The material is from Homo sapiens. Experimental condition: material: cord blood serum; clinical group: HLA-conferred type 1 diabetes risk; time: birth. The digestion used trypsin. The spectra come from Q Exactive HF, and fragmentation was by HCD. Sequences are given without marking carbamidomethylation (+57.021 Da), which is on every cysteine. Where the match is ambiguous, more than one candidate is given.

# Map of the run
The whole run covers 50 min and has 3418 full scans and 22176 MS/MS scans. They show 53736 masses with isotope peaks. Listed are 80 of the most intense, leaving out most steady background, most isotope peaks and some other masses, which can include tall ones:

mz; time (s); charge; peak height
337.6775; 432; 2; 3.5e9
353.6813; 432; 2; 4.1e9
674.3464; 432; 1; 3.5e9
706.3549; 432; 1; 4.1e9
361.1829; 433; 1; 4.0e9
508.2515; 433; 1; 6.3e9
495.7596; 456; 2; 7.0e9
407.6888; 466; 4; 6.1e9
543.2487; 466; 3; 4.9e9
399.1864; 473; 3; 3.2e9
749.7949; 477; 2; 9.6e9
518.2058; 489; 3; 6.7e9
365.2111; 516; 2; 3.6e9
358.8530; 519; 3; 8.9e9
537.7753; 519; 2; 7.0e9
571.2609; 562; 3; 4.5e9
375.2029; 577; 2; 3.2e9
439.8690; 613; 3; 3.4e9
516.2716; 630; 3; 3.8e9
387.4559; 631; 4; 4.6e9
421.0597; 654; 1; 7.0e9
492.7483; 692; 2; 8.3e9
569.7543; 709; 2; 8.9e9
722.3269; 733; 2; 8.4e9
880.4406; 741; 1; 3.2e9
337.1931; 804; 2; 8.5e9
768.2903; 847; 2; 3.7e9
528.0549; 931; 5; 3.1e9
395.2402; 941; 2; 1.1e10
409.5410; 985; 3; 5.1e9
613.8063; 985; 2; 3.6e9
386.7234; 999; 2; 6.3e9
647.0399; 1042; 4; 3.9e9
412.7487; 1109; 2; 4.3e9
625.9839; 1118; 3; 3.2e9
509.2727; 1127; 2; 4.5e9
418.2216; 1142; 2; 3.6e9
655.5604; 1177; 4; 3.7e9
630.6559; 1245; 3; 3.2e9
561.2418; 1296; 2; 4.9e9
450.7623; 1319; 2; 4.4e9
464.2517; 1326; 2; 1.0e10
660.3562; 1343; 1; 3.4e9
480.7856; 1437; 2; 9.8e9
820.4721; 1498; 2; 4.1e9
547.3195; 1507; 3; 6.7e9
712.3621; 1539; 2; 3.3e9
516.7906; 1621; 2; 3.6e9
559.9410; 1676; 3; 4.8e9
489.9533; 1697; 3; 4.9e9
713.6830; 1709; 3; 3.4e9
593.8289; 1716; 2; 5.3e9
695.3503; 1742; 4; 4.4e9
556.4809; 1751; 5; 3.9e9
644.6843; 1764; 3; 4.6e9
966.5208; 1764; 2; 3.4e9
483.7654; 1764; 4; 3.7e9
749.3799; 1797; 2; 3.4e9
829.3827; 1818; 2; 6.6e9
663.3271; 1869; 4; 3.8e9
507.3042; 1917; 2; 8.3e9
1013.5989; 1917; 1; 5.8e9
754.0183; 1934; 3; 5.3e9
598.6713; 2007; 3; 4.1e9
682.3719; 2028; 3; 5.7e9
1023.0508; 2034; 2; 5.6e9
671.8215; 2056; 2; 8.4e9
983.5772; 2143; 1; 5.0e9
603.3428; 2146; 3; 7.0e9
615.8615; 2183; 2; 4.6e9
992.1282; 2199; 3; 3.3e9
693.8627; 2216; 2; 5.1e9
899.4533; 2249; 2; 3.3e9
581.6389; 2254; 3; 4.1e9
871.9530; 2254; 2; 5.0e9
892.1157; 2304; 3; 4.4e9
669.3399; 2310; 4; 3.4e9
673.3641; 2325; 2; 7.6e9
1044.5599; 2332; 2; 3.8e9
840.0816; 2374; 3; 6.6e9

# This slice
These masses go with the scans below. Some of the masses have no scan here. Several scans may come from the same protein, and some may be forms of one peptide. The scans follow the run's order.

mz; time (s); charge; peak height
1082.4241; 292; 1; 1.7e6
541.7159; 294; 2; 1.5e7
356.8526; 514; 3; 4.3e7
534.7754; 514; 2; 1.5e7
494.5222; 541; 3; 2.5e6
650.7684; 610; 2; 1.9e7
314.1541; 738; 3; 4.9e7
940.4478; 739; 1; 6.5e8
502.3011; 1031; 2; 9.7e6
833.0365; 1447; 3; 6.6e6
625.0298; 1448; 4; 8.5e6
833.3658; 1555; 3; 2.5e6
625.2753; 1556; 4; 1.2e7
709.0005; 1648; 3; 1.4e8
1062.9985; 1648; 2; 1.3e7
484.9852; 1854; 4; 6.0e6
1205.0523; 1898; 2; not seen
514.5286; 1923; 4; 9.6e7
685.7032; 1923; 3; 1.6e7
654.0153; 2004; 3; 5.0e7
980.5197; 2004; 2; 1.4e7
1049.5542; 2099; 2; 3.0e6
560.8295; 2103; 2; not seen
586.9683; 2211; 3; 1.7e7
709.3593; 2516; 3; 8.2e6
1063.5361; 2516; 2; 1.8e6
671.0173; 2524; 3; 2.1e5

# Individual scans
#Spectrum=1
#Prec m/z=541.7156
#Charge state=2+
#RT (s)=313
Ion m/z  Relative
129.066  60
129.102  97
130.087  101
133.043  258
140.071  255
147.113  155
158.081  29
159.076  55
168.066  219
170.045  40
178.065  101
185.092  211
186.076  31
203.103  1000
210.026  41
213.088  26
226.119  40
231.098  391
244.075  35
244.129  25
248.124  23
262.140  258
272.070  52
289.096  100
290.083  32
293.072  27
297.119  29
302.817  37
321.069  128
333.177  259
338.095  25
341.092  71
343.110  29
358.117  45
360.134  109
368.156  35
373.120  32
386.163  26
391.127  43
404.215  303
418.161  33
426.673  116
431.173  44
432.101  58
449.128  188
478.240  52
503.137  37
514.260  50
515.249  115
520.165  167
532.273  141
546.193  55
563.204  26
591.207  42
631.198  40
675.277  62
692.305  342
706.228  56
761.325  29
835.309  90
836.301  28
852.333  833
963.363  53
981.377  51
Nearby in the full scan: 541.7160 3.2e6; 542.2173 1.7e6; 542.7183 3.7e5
Suggested sequence: TECCQAADK
Reliability: 0.99
Peak annotations: 147.113 y1, 262.140 y2, 333.177 y3, 404.215 y4, 532.273 y5, 692.305 y6, 852.333 y7, 426.673 y7++, 981.377 y8, 231.098 b2, 391.127 b3, 129.102 y1-H2O, 130.087 y1-NH3, 244.129 y2-H2O, 514.260 y5-H2O, 515.249 y5-NH3, 675.277 y6-NH3, 835.309 y7-NH3, 418.161 y7-NH3++, 963.363 y8-H2O, 213.088 b2-H2O, 373.120 b3-H2O, 203.103 a2, 272.070 internal EC-H2O, 289.096 internal CQ, 290.083 internal EC, 293.072 internal CC-CO, 321.069 internal CC, 360.134 internal CQA, 431.173 internal CQAA, 449.128 internal CCQ, 520.165 internal CCQA, 133.043 immonium C(cam)

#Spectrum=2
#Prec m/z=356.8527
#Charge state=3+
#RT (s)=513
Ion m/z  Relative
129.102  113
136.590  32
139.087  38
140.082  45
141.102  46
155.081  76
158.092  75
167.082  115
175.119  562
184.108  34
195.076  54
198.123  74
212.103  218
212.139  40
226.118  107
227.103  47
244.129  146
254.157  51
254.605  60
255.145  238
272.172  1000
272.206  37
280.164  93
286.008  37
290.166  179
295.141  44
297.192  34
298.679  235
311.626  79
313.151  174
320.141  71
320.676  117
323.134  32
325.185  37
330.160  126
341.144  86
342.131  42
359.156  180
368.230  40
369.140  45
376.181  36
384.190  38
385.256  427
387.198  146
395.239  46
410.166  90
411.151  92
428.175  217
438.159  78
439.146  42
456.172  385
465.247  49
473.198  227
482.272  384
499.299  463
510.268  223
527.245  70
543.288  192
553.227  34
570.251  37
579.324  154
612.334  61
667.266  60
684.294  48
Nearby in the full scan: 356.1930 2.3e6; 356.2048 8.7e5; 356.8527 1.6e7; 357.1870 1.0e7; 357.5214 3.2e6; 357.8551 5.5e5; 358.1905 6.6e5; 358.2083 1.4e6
Suggested sequence: KDDNPNLPR
Reliability: 0.99
Peak annotations: 175.119 y1, 272.172 y2, 136.590 y2++, 385.256 y3, 499.299 y4, 298.679 y5++, 244.129 b2, 359.156 b3, 473.198 b4, 570.251 b5, 684.294 b6, 158.092 y1-NH3, 255.145 y2-NH3, 368.230 y3-NH3, 482.272 y4-NH3, 579.324 y5-NH3, 290.166 y5-NH3++, 226.118 b2-H2O, 227.103 b2-NH3, 341.144 b3-H2O, 342.131 b3-NH3, 456.172 b4-NH3, 553.227 b5-NH3, 667.266 b6-NH3, 184.108 internal NP-CO, 212.103 internal NP, 325.185 internal PNL

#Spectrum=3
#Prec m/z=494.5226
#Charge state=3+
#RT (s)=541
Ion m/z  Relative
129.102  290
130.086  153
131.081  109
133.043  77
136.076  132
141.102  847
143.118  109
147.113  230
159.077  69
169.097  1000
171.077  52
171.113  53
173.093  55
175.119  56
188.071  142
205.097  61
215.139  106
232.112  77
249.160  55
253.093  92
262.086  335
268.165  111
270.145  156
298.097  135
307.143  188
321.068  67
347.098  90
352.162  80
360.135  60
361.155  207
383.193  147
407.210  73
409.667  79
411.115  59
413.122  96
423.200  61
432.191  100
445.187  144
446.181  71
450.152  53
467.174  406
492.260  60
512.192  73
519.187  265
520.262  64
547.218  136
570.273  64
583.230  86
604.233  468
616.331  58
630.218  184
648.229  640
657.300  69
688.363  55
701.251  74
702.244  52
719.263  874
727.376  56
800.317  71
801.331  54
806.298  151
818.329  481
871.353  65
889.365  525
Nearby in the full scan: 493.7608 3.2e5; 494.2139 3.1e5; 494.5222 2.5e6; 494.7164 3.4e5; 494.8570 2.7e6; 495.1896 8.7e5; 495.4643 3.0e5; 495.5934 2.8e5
Suggested sequence: TCVADESAEN(-nh3)CDK
Reliability: 0.70
Could also be: anything else [0.30]
Peak annotations: 147.113 y1, 519.187 y4, 648.229 y5, 719.263 y6, 360.135 y6++, 806.298 y7, 262.086 b2, 361.155 b3, 432.191 b4, 547.218 b5, 129.102 y1-H2O, 130.086 y1-NH3, 630.218 y5-H2O, 701.251 y6-H2O, 702.244 y6-NH3, 133.043 immonium C(cam)

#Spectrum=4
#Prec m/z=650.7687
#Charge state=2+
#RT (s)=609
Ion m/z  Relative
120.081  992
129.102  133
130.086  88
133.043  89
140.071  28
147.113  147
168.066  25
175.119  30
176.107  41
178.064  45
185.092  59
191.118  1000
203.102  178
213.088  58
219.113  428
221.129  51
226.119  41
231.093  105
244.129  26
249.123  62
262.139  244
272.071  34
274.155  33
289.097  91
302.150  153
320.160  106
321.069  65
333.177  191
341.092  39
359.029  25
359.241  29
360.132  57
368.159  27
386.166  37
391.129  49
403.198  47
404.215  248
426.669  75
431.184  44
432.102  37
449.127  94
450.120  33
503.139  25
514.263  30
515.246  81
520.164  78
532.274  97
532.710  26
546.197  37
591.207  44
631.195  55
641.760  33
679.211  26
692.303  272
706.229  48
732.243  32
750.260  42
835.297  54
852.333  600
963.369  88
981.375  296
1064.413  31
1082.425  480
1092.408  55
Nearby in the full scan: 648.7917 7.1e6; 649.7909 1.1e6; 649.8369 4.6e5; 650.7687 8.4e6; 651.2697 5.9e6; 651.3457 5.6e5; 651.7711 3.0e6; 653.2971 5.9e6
Against scan 1, the neutral mass is about 218.11 Da heavier. Shared peaks include scan 1's y2, y3, y4, y5, y6, y7, y7++ and y8.
Suggested sequence: AFTECCQAADK
Reliability: 0.99
Peak annotations: 147.113 y1, 262.139 y2, 333.177 y3, 404.215 y4, 532.274 y5, 692.303 y6, 852.333 y7, 426.669 y7++, 981.375 y8, 1082.425 y9, 219.113 b2, 320.160 b3, 129.102 y1-H2O, 130.086 y1-NH3, 244.129 y2-H2O, 514.263 y5-H2O, 515.246 y5-NH3, 963.369 y8-H2O, 1064.413 y9-H2O, 532.710 y9-H2O++, 302.150 b3-H2O, 191.118 a2, 641.760 p-H2O++, 221.129 internal FT-CO, 249.123 internal FT, 289.097 internal CQ, 321.069 internal CC, 360.132 internal CQA, 386.166 internal QAAD, 391.129 internal TEC, 449.127 internal CCQ, 520.164 internal CCQA, 120.081 immonium F, 133.043 immonium C(cam)

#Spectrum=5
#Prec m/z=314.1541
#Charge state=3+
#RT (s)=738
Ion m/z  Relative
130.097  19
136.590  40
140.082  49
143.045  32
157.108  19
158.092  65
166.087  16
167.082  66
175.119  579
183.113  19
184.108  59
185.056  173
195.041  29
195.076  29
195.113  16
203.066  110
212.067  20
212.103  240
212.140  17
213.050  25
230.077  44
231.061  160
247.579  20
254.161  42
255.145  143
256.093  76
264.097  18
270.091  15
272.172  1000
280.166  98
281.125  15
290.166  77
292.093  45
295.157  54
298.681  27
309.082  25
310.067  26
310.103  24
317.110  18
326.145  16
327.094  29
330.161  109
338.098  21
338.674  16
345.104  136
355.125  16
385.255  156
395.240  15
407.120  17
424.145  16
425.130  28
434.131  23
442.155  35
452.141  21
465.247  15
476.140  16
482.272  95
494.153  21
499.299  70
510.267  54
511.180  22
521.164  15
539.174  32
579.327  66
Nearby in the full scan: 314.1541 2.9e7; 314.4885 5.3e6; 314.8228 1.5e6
Relative to scan 2, the neutral mass is about 128.10 Da lighter. The peaks in common include scan 2's y1, y2, y2++, y3, y4 and y5++. Shifted by that mass: that scan's b3 to 231.061 (b2 here), b4 to 345.104 (b3 here), b5 to 442.155 (b4 here).
Suggested sequence: DDNPNLPR
Reliability: 0.99
Peak annotations: 175.119 y1, 272.172 y2, 136.590 y2++, 385.255 y3, 499.299 y4, 298.681 y5++, 231.061 b2, 345.104 b3, 442.155 b4, 157.108 y1-H2O, 158.092 y1-NH3, 254.161 y2-H2O, 255.145 y2-NH3, 482.272 y4-NH3, 579.327 y5-NH3, 290.166 y5-NH3++, 213.050 b2-H2O, 327.094 b3-H2O, 424.145 b4-H2O, 425.130 b4-NH3, 539.174 b5-NH3, 203.066 a2, 317.110 a3, 184.108 internal NP-CO, 212.103 internal NP, 230.077 internal DN, 326.145 internal NPN

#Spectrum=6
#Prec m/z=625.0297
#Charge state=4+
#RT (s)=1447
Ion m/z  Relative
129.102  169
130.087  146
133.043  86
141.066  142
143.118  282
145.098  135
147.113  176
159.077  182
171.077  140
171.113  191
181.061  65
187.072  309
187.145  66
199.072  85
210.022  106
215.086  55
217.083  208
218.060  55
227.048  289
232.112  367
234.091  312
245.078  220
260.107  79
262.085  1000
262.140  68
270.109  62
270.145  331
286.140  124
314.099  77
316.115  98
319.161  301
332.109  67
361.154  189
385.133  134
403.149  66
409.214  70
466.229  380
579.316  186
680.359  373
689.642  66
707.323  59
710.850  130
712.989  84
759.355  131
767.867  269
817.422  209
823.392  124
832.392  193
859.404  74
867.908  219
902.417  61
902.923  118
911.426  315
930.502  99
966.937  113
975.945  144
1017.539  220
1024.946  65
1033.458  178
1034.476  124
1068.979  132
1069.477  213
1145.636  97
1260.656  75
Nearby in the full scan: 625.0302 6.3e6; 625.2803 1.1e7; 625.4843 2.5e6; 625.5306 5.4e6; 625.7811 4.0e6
Suggested sequence: TCVADESAENCDKSLHTLFGDK
Reliability: 0.99
Peak annotations: 147.113 y1, 262.140 y2, 319.161 y3, 466.229 y4, 579.316 y5, 680.359 y6, 817.422 y7, 409.214 y7++, 930.502 y8, 1017.539 y9, 1145.636 y10, 1260.656 y11, 710.850 y12++, 767.867 y13++, 832.392 y14++, 867.908 y15++, 911.426 y16++, 975.945 y17++, 1033.458 y18++, 1068.979 y19++, 712.989 y19+++, 262.085 b2, 361.154 b3, 129.102 y1-H2O, 130.087 y1-NH3, 759.355 y13-NH3++, 823.392 y14-H2O++, 859.404 y15-NH3++, 902.417 y16-H2O++, 902.923 y16-NH3++, 966.937 y17-H2O++, 1024.946 y18-NH3++, 234.091 a2, 141.066 internal SA-H2O, 143.118 internal VA-CO, 159.077 internal SA, 171.113 internal VA, 187.072 internal AD, 199.072 internal ES-H2O, 217.083 internal ES, 232.112 internal CV-CO, 245.078 internal DE, 260.107 internal CV, 286.140 internal VAD, 314.099 internal DES-H2O, 316.115 internal ADE, 332.109 internal DES, 403.149 internal ADES, 133.043 immonium C(cam), 1069.477 y19++ isotope

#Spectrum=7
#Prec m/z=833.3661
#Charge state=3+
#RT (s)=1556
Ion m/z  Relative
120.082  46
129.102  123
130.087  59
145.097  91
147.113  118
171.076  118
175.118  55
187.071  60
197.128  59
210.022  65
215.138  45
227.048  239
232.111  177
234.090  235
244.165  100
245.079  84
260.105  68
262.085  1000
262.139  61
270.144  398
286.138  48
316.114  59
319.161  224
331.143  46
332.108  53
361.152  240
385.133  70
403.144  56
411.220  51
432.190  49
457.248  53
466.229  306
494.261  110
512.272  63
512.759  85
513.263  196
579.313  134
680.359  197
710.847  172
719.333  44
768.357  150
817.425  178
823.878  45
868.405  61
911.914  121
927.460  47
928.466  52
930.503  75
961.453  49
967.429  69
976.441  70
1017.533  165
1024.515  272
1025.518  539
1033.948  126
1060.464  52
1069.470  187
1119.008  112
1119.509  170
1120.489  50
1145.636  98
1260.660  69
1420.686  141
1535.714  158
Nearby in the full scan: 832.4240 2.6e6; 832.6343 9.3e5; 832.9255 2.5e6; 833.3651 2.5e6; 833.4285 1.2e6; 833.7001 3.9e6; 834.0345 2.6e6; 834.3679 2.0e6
Against scan 6, the neutral mass is about 0.99 Da heavier. Recurring here: scan 6's y5, y6, y7, y8, y9, y10, y11 and y12++. Shifted by that mass, divided by the ion's charge: that scan's y13++ to 768.357, y15++ to 868.405, y16++ to 911.914, y17++ to 976.441, y18++ to 1033.948.
Suggested sequence: TCVADESAEN(deam)CDKSLHTLFGDK
Reliability: 0.99
Peak annotations: 147.113 y1, 262.139 y2, 319.161 y3, 466.229 y4, 579.313 y5, 680.359 y6, 817.425 y7, 930.503 y8, 1017.533 y9, 1145.636 y10, 1260.660 y11, 1420.686 y12, 710.847 y12++, 1535.714 y13, 768.357 y13++, 868.405 y15++, 911.914 y16++, 976.441 y17++, 1033.948 y18++, 1069.470 y19++, 1119.008 y20++, 262.085 b2, 361.152 b3, 432.190 b4, 129.102 y1-H2O, 130.087 y1-NH3, 823.878 y14-H2O++, 967.429 y17-H2O++, 1060.464 y19-H2O++, 234.090 a2, 187.071 internal AD, 197.128 internal TL-H2O, 215.138 internal TL, 232.111 internal CV-CO, 245.079 internal DE, 260.105 internal CV, 286.138 internal VAD, 316.114 internal ADE, 331.143 internal CVA, 332.108 internal DES, 403.144 internal ADES, 120.082 immonium F, 1119.509 y20++ isotope

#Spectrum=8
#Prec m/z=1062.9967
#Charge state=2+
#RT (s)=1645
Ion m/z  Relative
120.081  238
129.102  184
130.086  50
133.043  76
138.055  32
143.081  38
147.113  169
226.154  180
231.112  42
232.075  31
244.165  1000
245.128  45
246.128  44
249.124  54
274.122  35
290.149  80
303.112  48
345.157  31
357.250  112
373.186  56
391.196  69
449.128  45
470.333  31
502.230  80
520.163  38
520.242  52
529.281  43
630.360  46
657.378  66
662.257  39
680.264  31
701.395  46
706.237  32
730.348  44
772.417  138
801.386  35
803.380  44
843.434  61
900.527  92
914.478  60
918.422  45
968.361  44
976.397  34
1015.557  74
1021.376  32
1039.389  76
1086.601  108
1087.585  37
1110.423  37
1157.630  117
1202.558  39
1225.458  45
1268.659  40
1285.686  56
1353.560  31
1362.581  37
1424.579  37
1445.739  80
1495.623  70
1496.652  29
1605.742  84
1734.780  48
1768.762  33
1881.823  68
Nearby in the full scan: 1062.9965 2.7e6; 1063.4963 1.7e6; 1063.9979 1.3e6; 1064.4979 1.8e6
Against scan 4, the neutral mass is about 824.46 Da heavier. Shared peaks include that scan's y1. Moved by the same mass: that scan's y2 to 1086.601 (y10 here), y3 to 1157.630 (y11 here).
Suggested sequence: AAFTECCQAADKAACLLPK
Reliability: 0.99
Peak annotations: 147.113 y1, 244.165 y2, 357.250 y3, 470.333 y4, 630.360 y5, 701.395 y6, 900.527 y8, 1015.557 y9, 1086.601 y10, 1157.630 y11, 1285.686 y12, 1445.739 y13, 1605.742 y14, 803.380 y14++, 1734.780 y15, 918.422 y16++, 143.081 b2, 290.149 b3, 391.196 b4, 520.242 b5, 680.264 b6, 968.361 b8, 1039.389 b9, 1110.423 b10, 1225.458 b11, 1353.560 b12, 1424.579 b13, 1495.623 b14, 1768.762 b16, 1881.823 b17, 129.102 y1-H2O, 130.086 y1-NH3, 226.154 y2-H2O, 1268.659 y12-NH3, 373.186 b4-H2O, 502.230 b5-H2O, 662.257 b6-H2O, 1021.376 b9-H2O, 231.112 internal FT-H2O, 232.075 internal AC, 246.128 internal CL-CO, 249.124 internal FT, 274.122 internal CL, 303.112 internal AAC, 345.157 internal ACL, 449.128 internal CCQ, 520.163 internal CCQA, 120.081 immonium F, 133.043 immonium C(cam)

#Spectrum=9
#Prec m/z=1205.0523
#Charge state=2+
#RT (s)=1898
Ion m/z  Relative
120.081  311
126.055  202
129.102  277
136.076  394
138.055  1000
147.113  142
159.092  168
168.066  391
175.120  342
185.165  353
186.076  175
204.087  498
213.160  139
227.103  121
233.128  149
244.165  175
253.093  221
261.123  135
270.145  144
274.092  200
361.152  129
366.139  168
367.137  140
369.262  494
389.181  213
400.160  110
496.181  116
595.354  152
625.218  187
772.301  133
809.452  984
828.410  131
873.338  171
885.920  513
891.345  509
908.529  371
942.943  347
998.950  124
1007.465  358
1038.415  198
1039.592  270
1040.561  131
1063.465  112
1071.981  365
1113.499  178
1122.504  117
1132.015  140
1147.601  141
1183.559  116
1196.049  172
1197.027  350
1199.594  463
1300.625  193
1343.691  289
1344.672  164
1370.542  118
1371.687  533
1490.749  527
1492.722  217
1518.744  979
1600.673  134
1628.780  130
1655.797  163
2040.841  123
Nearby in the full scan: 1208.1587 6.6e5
Suggested sequence: LVRPEVDVMCTAFHDNEETF
Reliability: 0.90
Peak annotations: 891.345 y7, 1038.415 y8, 1370.542 y11, 2040.841 y17, 213.160 b2, 369.262 b3, 595.354 b5, 809.452 b7, 908.529 b8, 1199.594 b10, 1300.625 b11, 1371.687 b12, 1518.744 b13, 1655.797 b14, 828.410 b14++, 885.920 b15++, 942.943 b16++, 1007.465 b17++, 1071.981 b18++, 1122.504 b19++, 873.338 y7-H2O, 998.950 b17-NH3++, 1063.465 b18-NH3++, 1113.499 b19-H2O++, 185.165 a2, 1343.691 a12, 1490.749 a13, 1196.049 p-H2O++, 227.103 internal PE, 253.093 internal HD, 367.137 internal HDN, 400.160 internal FHD, 496.181 internal HDNE, 120.081 immonium F

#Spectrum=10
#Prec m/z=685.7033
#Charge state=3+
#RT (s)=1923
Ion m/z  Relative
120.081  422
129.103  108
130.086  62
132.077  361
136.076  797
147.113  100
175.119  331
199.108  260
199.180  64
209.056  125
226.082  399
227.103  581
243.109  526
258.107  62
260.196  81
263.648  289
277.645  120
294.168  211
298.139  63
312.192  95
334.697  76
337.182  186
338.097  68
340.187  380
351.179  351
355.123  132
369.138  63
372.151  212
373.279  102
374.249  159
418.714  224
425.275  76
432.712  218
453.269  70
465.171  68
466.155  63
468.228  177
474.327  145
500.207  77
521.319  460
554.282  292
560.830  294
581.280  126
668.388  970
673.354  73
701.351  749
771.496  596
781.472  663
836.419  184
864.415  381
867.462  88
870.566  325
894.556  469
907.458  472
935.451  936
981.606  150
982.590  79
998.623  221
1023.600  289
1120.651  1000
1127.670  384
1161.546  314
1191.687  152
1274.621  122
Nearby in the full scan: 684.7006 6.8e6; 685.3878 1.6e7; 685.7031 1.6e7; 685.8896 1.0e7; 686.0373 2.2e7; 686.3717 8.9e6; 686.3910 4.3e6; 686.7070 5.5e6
Suggested sequence: RHPYFYAPELLFFAKR
Reliability: 0.99
Peak annotations: 175.119 y1, 374.249 y3, 521.319 y4, 668.388 y5, 334.697 y5++, 781.472 y6, 894.556 y7, 1023.600 y8, 1120.651 y9, 560.830 y9++, 1191.687 y10, 294.168 b2, 554.282 b4, 277.645 b4++, 701.351 b5, 351.179 b5++, 864.415 b6, 432.712 b6++, 935.451 b7, 468.228 b7++, 1161.546 b9, 581.280 b9++, 1274.621 b10, 673.354 a5, 836.419 a6, 907.458 a7, 199.108 internal PE-CO, 227.103 internal PE, 298.139 internal APE, 340.187 internal PEL, 453.269 internal PELL, 120.081 immonium F, 136.076 immonium Y

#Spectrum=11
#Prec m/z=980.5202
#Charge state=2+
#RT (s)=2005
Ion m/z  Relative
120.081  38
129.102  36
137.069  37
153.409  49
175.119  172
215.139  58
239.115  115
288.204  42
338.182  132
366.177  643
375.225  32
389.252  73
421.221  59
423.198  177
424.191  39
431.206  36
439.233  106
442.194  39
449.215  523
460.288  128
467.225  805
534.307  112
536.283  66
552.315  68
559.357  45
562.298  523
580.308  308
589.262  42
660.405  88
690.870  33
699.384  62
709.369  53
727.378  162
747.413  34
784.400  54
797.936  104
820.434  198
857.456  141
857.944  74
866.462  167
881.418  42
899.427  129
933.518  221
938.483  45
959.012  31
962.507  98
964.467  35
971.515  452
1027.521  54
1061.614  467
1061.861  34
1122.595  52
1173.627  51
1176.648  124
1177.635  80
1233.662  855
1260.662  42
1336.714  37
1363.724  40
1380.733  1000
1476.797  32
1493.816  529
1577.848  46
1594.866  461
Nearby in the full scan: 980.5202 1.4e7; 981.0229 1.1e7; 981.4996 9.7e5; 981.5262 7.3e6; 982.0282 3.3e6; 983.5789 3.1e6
Suggested sequence: (fo)-SLHTLFGDKLCTVATLR
Reliability: 0.85
Could also be: anything else [0.15]
Peak annotations: 175.119 y1, 288.204 y2, 389.252 y3, 460.288 y4, 559.357 y5, 660.405 y6, 820.434 y7, 933.518 y8, 1061.614 y9, 1176.648 y10, 1233.662 y11, 1380.733 y12, 690.870 y12++, 1493.816 y13, 747.413 y13++, 1594.866 y14, 797.936 y14++, 866.462 y15++, 366.177 b3, 467.225 b4, 580.308 b5, 727.378 b6, 784.400 b7, 899.427 b8, 1027.521 b9, 1476.797 y13-NH3, 1577.848 y14-NH3, 857.456 y15-H2O++, 857.944 y15-NH3++, 449.215 b4-H2O, 562.298 b5-H2O, 709.369 b6-H2O, 881.418 b8-H2O, 1122.595 b10-H2O, 338.182 a3, 439.233 a4, 552.315 a5, 699.384 a6, 971.515 p-H2O++, 215.139 internal TL, 239.115 internal HT, 120.081 immonium F

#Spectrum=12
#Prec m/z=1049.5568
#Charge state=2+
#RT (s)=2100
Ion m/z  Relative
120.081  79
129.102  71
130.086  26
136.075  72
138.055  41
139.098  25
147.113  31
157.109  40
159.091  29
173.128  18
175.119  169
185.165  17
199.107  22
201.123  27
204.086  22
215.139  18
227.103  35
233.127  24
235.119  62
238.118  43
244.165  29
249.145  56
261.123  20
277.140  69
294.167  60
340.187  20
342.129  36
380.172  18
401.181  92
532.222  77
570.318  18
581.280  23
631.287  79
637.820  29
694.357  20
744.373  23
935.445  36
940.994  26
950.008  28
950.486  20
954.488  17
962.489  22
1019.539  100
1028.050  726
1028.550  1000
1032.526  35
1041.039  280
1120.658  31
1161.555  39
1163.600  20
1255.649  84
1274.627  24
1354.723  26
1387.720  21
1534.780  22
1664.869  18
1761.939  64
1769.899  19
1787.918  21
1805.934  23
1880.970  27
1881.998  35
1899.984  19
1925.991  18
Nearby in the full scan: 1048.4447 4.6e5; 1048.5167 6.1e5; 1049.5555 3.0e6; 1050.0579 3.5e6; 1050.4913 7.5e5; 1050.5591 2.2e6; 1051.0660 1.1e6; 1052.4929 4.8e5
Suggested sequence: RHPYFYAPELLFFAK(carb)R
Reliability: 0.40
Could also be: anything else [0.60]
Peak annotations: 175.119 y1, 294.167 b2, 935.445 b7, 1161.555 b9, 581.280 b9++, 1274.627 b10, 637.820 b10++, 1387.720 b11, 694.357 b11++, 1534.780 b12, 962.489 b15++, 157.109 y1-H2O, 1787.918 y14-NH3, 277.140 b2-NH3, 1041.039 p-NH3++, 340.187 internal PEL, 120.081 immonium F, 136.075 immonium Y

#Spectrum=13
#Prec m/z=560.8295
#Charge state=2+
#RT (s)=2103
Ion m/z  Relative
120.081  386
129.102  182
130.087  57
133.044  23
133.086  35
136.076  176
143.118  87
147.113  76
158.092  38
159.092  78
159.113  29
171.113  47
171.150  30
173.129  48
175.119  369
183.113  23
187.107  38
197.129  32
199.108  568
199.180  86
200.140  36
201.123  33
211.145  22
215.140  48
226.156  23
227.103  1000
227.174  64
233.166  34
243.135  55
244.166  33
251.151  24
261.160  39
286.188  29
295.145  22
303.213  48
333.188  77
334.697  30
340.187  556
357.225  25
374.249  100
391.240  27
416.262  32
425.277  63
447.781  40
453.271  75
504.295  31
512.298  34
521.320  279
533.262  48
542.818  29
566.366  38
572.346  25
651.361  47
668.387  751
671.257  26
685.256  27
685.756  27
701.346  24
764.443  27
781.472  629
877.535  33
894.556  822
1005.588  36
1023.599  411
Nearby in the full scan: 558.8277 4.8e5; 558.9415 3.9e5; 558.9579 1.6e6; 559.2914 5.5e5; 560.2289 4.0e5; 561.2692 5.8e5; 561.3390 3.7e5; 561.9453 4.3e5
Relative to scan 10, the neutral mass is about 934.44 Da lighter. Shared peaks include scan 10's y1, y3, y4, y5, y5++, y6, y7 and y8. Shifted by that mass: that scan's b9 to 227.103 (b2 here), b10 to 340.187 (b3 here).
Suggested sequence: PELLFFAKR
Reliability: 0.99
Peak annotations: 175.119 y1, 303.213 y2, 374.249 y3, 521.320 y4, 261.160 y4++, 668.387 y5, 334.697 y5++, 781.472 y6, 391.240 y6++, 894.556 y7, 447.781 y7++, 1023.599 y8, 512.298 y8++, 227.103 b2, 340.187 b3, 453.271 b4, 158.092 y1-NH3, 286.188 y2-NH3, 357.225 y3-NH3, 504.295 y4-NH3, 651.361 y5-NH3, 764.443 y6-NH3, 877.535 y7-NH3, 1005.588 y8-H2O, 199.108 a2, 425.277 a4, 199.180 internal LL-CO, 200.140 internal AK, 215.140 internal EL-CO, 227.174 internal LL, 243.135 internal EL, 295.145 internal FF, 120.081 immonium F

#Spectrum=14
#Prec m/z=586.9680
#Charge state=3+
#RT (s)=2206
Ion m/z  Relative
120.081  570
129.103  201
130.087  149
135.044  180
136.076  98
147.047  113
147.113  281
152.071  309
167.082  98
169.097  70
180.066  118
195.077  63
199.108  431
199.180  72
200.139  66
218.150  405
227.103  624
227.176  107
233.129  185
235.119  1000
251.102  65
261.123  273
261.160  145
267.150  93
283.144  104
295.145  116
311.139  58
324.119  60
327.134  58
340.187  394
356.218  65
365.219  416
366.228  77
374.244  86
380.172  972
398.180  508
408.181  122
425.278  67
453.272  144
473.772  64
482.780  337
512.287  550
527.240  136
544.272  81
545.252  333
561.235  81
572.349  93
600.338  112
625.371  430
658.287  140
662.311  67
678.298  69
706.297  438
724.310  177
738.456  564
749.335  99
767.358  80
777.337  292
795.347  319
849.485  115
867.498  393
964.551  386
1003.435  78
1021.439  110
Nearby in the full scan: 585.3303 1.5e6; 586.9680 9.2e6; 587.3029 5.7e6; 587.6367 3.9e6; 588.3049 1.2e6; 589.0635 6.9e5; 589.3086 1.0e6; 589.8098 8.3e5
Suggested sequence: not identified

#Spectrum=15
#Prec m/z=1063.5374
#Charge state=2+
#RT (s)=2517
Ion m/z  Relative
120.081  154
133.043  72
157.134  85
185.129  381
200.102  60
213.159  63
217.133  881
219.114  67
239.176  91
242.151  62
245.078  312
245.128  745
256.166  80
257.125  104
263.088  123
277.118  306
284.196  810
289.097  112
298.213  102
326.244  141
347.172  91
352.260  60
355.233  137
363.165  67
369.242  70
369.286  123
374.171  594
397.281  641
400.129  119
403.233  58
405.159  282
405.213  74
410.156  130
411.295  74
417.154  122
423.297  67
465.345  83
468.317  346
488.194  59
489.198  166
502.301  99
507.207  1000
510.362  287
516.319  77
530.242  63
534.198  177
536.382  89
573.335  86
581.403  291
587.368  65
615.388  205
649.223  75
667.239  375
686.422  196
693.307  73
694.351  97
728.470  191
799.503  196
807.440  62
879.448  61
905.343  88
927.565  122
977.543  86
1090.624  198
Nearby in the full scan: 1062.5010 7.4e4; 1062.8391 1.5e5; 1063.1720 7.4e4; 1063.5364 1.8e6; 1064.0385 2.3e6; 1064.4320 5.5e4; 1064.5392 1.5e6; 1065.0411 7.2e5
Suggested sequence: ALVLIAFAQYLQQCPFED
Reliability: 0.99
Peak annotations: 263.088 y2, 410.156 y3, 507.207 y4, 667.239 y5, 185.129 b2, 284.196 b3, 397.281 b4, 510.362 b5, 581.403 b6, 728.470 b7, 799.503 b8, 927.565 b9, 1090.624 b10, 245.078 y2-H2O, 489.198 y4-H2O, 649.223 y5-H2O, 905.343 y7-H2O, 157.134 a2, 369.286 a4, 200.102 internal AQ, 213.159 internal LV, 217.133 internal PF-CO, 219.114 internal AF, 242.151 internal LQ, 245.128 internal PF, 257.125 internal QQ, 277.118 internal FE, 289.097 internal QC, 298.213 internal LIA, 326.244 internal LVL, 347.172 internal FAQ, 363.165 internal AQY, 374.171 internal PFE, 403.233 internal IAFA, 405.159 internal CPF, 405.213 internal QYL, 417.154 internal QQC, 530.242 internal LQQC, 534.198 internal CPFE, 120.081 immonium F, 133.043 immonium C(cam)

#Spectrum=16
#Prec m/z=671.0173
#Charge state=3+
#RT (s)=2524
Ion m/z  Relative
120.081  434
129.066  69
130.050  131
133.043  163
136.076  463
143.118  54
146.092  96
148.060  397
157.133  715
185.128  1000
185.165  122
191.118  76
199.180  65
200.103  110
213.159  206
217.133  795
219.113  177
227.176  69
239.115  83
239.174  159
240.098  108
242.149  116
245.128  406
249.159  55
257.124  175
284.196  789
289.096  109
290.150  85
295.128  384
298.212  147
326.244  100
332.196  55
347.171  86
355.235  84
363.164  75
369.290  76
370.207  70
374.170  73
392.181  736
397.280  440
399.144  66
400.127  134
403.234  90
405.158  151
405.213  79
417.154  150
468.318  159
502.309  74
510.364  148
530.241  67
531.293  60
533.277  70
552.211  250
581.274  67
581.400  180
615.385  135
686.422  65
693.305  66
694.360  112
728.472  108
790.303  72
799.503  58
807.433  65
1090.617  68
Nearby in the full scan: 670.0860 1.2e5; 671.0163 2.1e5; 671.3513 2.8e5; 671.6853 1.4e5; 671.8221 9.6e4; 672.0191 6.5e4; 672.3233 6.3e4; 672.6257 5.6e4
Against scan 15, this peptide measures about 115.03 Da lighter. The peaks in common include scan 15's b2, b3, b4, b5, b6, b7 and b8. Moved by the same mass: that scan's y2 to 148.060 (y1 here), y3 to 295.128 (y2 here), y4 to 392.181 (y3 here), y5 to 552.211 (y4 here).
Suggested sequence: ALVLIAFAQYLQQCPFE
Reliability: 0.99
Peak annotations: 148.060 y1, 295.128 y2, 392.181 y3, 552.211 y4, 185.128 b2, 284.196 b3, 397.280 b4, 510.364 b5, 581.400 b6, 728.472 b7, 799.503 b8, 130.050 y1-H2O, 374.170 y3-H2O, 157.133 a2, 185.165 internal LV-CO, 191.118 internal AF-CO, 199.180 internal LI-CO, 200.103 internal AQ, 213.159 internal LV, 217.133 internal PF-CO, 219.113 internal AF, 227.176 internal LI, 242.149 internal LQ, 245.128 internal PF, 257.124 internal QQ, 289.096 internal QC, 290.150 internal AFA, 298.212 internal LIA, 326.244 internal LVL, 332.196 internal IAF, 347.171 internal FAQ, 363.164 internal AQY, 370.207 internal LQQ, 403.234 internal IAFA, 405.158 internal CPF, 405.213 internal QYL, 417.154 internal QQC, 530.241 internal LQQC, 120.081 immonium F, 133.043 immonium C(cam), 136.076 immonium Y

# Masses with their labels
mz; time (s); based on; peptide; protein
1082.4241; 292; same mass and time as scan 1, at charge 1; TECCQAADK; ALB
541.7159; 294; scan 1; TECCQAADK; ALB
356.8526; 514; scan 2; KDDNPNLPR; ALB
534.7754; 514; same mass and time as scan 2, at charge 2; KDDNPNLPR; ALB
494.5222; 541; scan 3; TCVADESAEN(-nh3)CDK (uncertain); ALB, if the peptide is right
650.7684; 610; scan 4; AFTECCQAADK; ALB
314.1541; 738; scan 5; DDNPNLPR; ALB
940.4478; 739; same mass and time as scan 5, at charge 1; DDNPNLPR; ALB
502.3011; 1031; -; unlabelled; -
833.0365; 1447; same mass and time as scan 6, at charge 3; TCVADESAENCDKSLHTLFGDK; ALB
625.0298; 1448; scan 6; TCVADESAENCDKSLHTLFGDK; ALB
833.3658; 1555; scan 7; TCVADESAEN(deam)CDKSLHTLFGDK; ALB
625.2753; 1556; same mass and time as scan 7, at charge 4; TCVADESAEN(deam)CDKSLHTLFGDK; ALB
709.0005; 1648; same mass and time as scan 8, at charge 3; AAFTECCQAADKAACLLPK; ALB
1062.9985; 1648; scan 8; AAFTECCQAADKAACLLPK; ALB
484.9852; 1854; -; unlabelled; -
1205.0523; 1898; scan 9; LVRPEVDVMCTAFHDNEETF; ALB
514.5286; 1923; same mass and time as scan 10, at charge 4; RHPYFYAPELLFFAKR; ALB
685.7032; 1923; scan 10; RHPYFYAPELLFFAKR; ALB
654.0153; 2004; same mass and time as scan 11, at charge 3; (fo)-SLHTLFGDKLCTVATLR; ALB
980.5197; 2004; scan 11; (fo)-SLHTLFGDKLCTVATLR; ALB
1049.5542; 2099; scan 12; RHPYFYAPELLFFAK(carb)R (only a guess); ALB, if the peptide is right
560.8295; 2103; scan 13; PELLFFAKR; ALB
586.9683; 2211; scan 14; unlabelled; -
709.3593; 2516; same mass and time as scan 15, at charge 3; ALVLIAFAQYLQQCPFED; ALB
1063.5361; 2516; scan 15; ALVLIAFAQYLQQCPFED; ALB
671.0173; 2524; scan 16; ALVLIAFAQYLQQCPFE; ALB

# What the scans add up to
- Scans 1, 2, 4, 5, 6, 7, 8, 9, 10, 11, 13, 15 and 16: 12 peptides of Albumin (ALB, P02768). These scans cover residues 45-62, 76-105, 130-158, 169-184 and 187-205 of its 609 residues. Scans 3 and 12 may belong here too.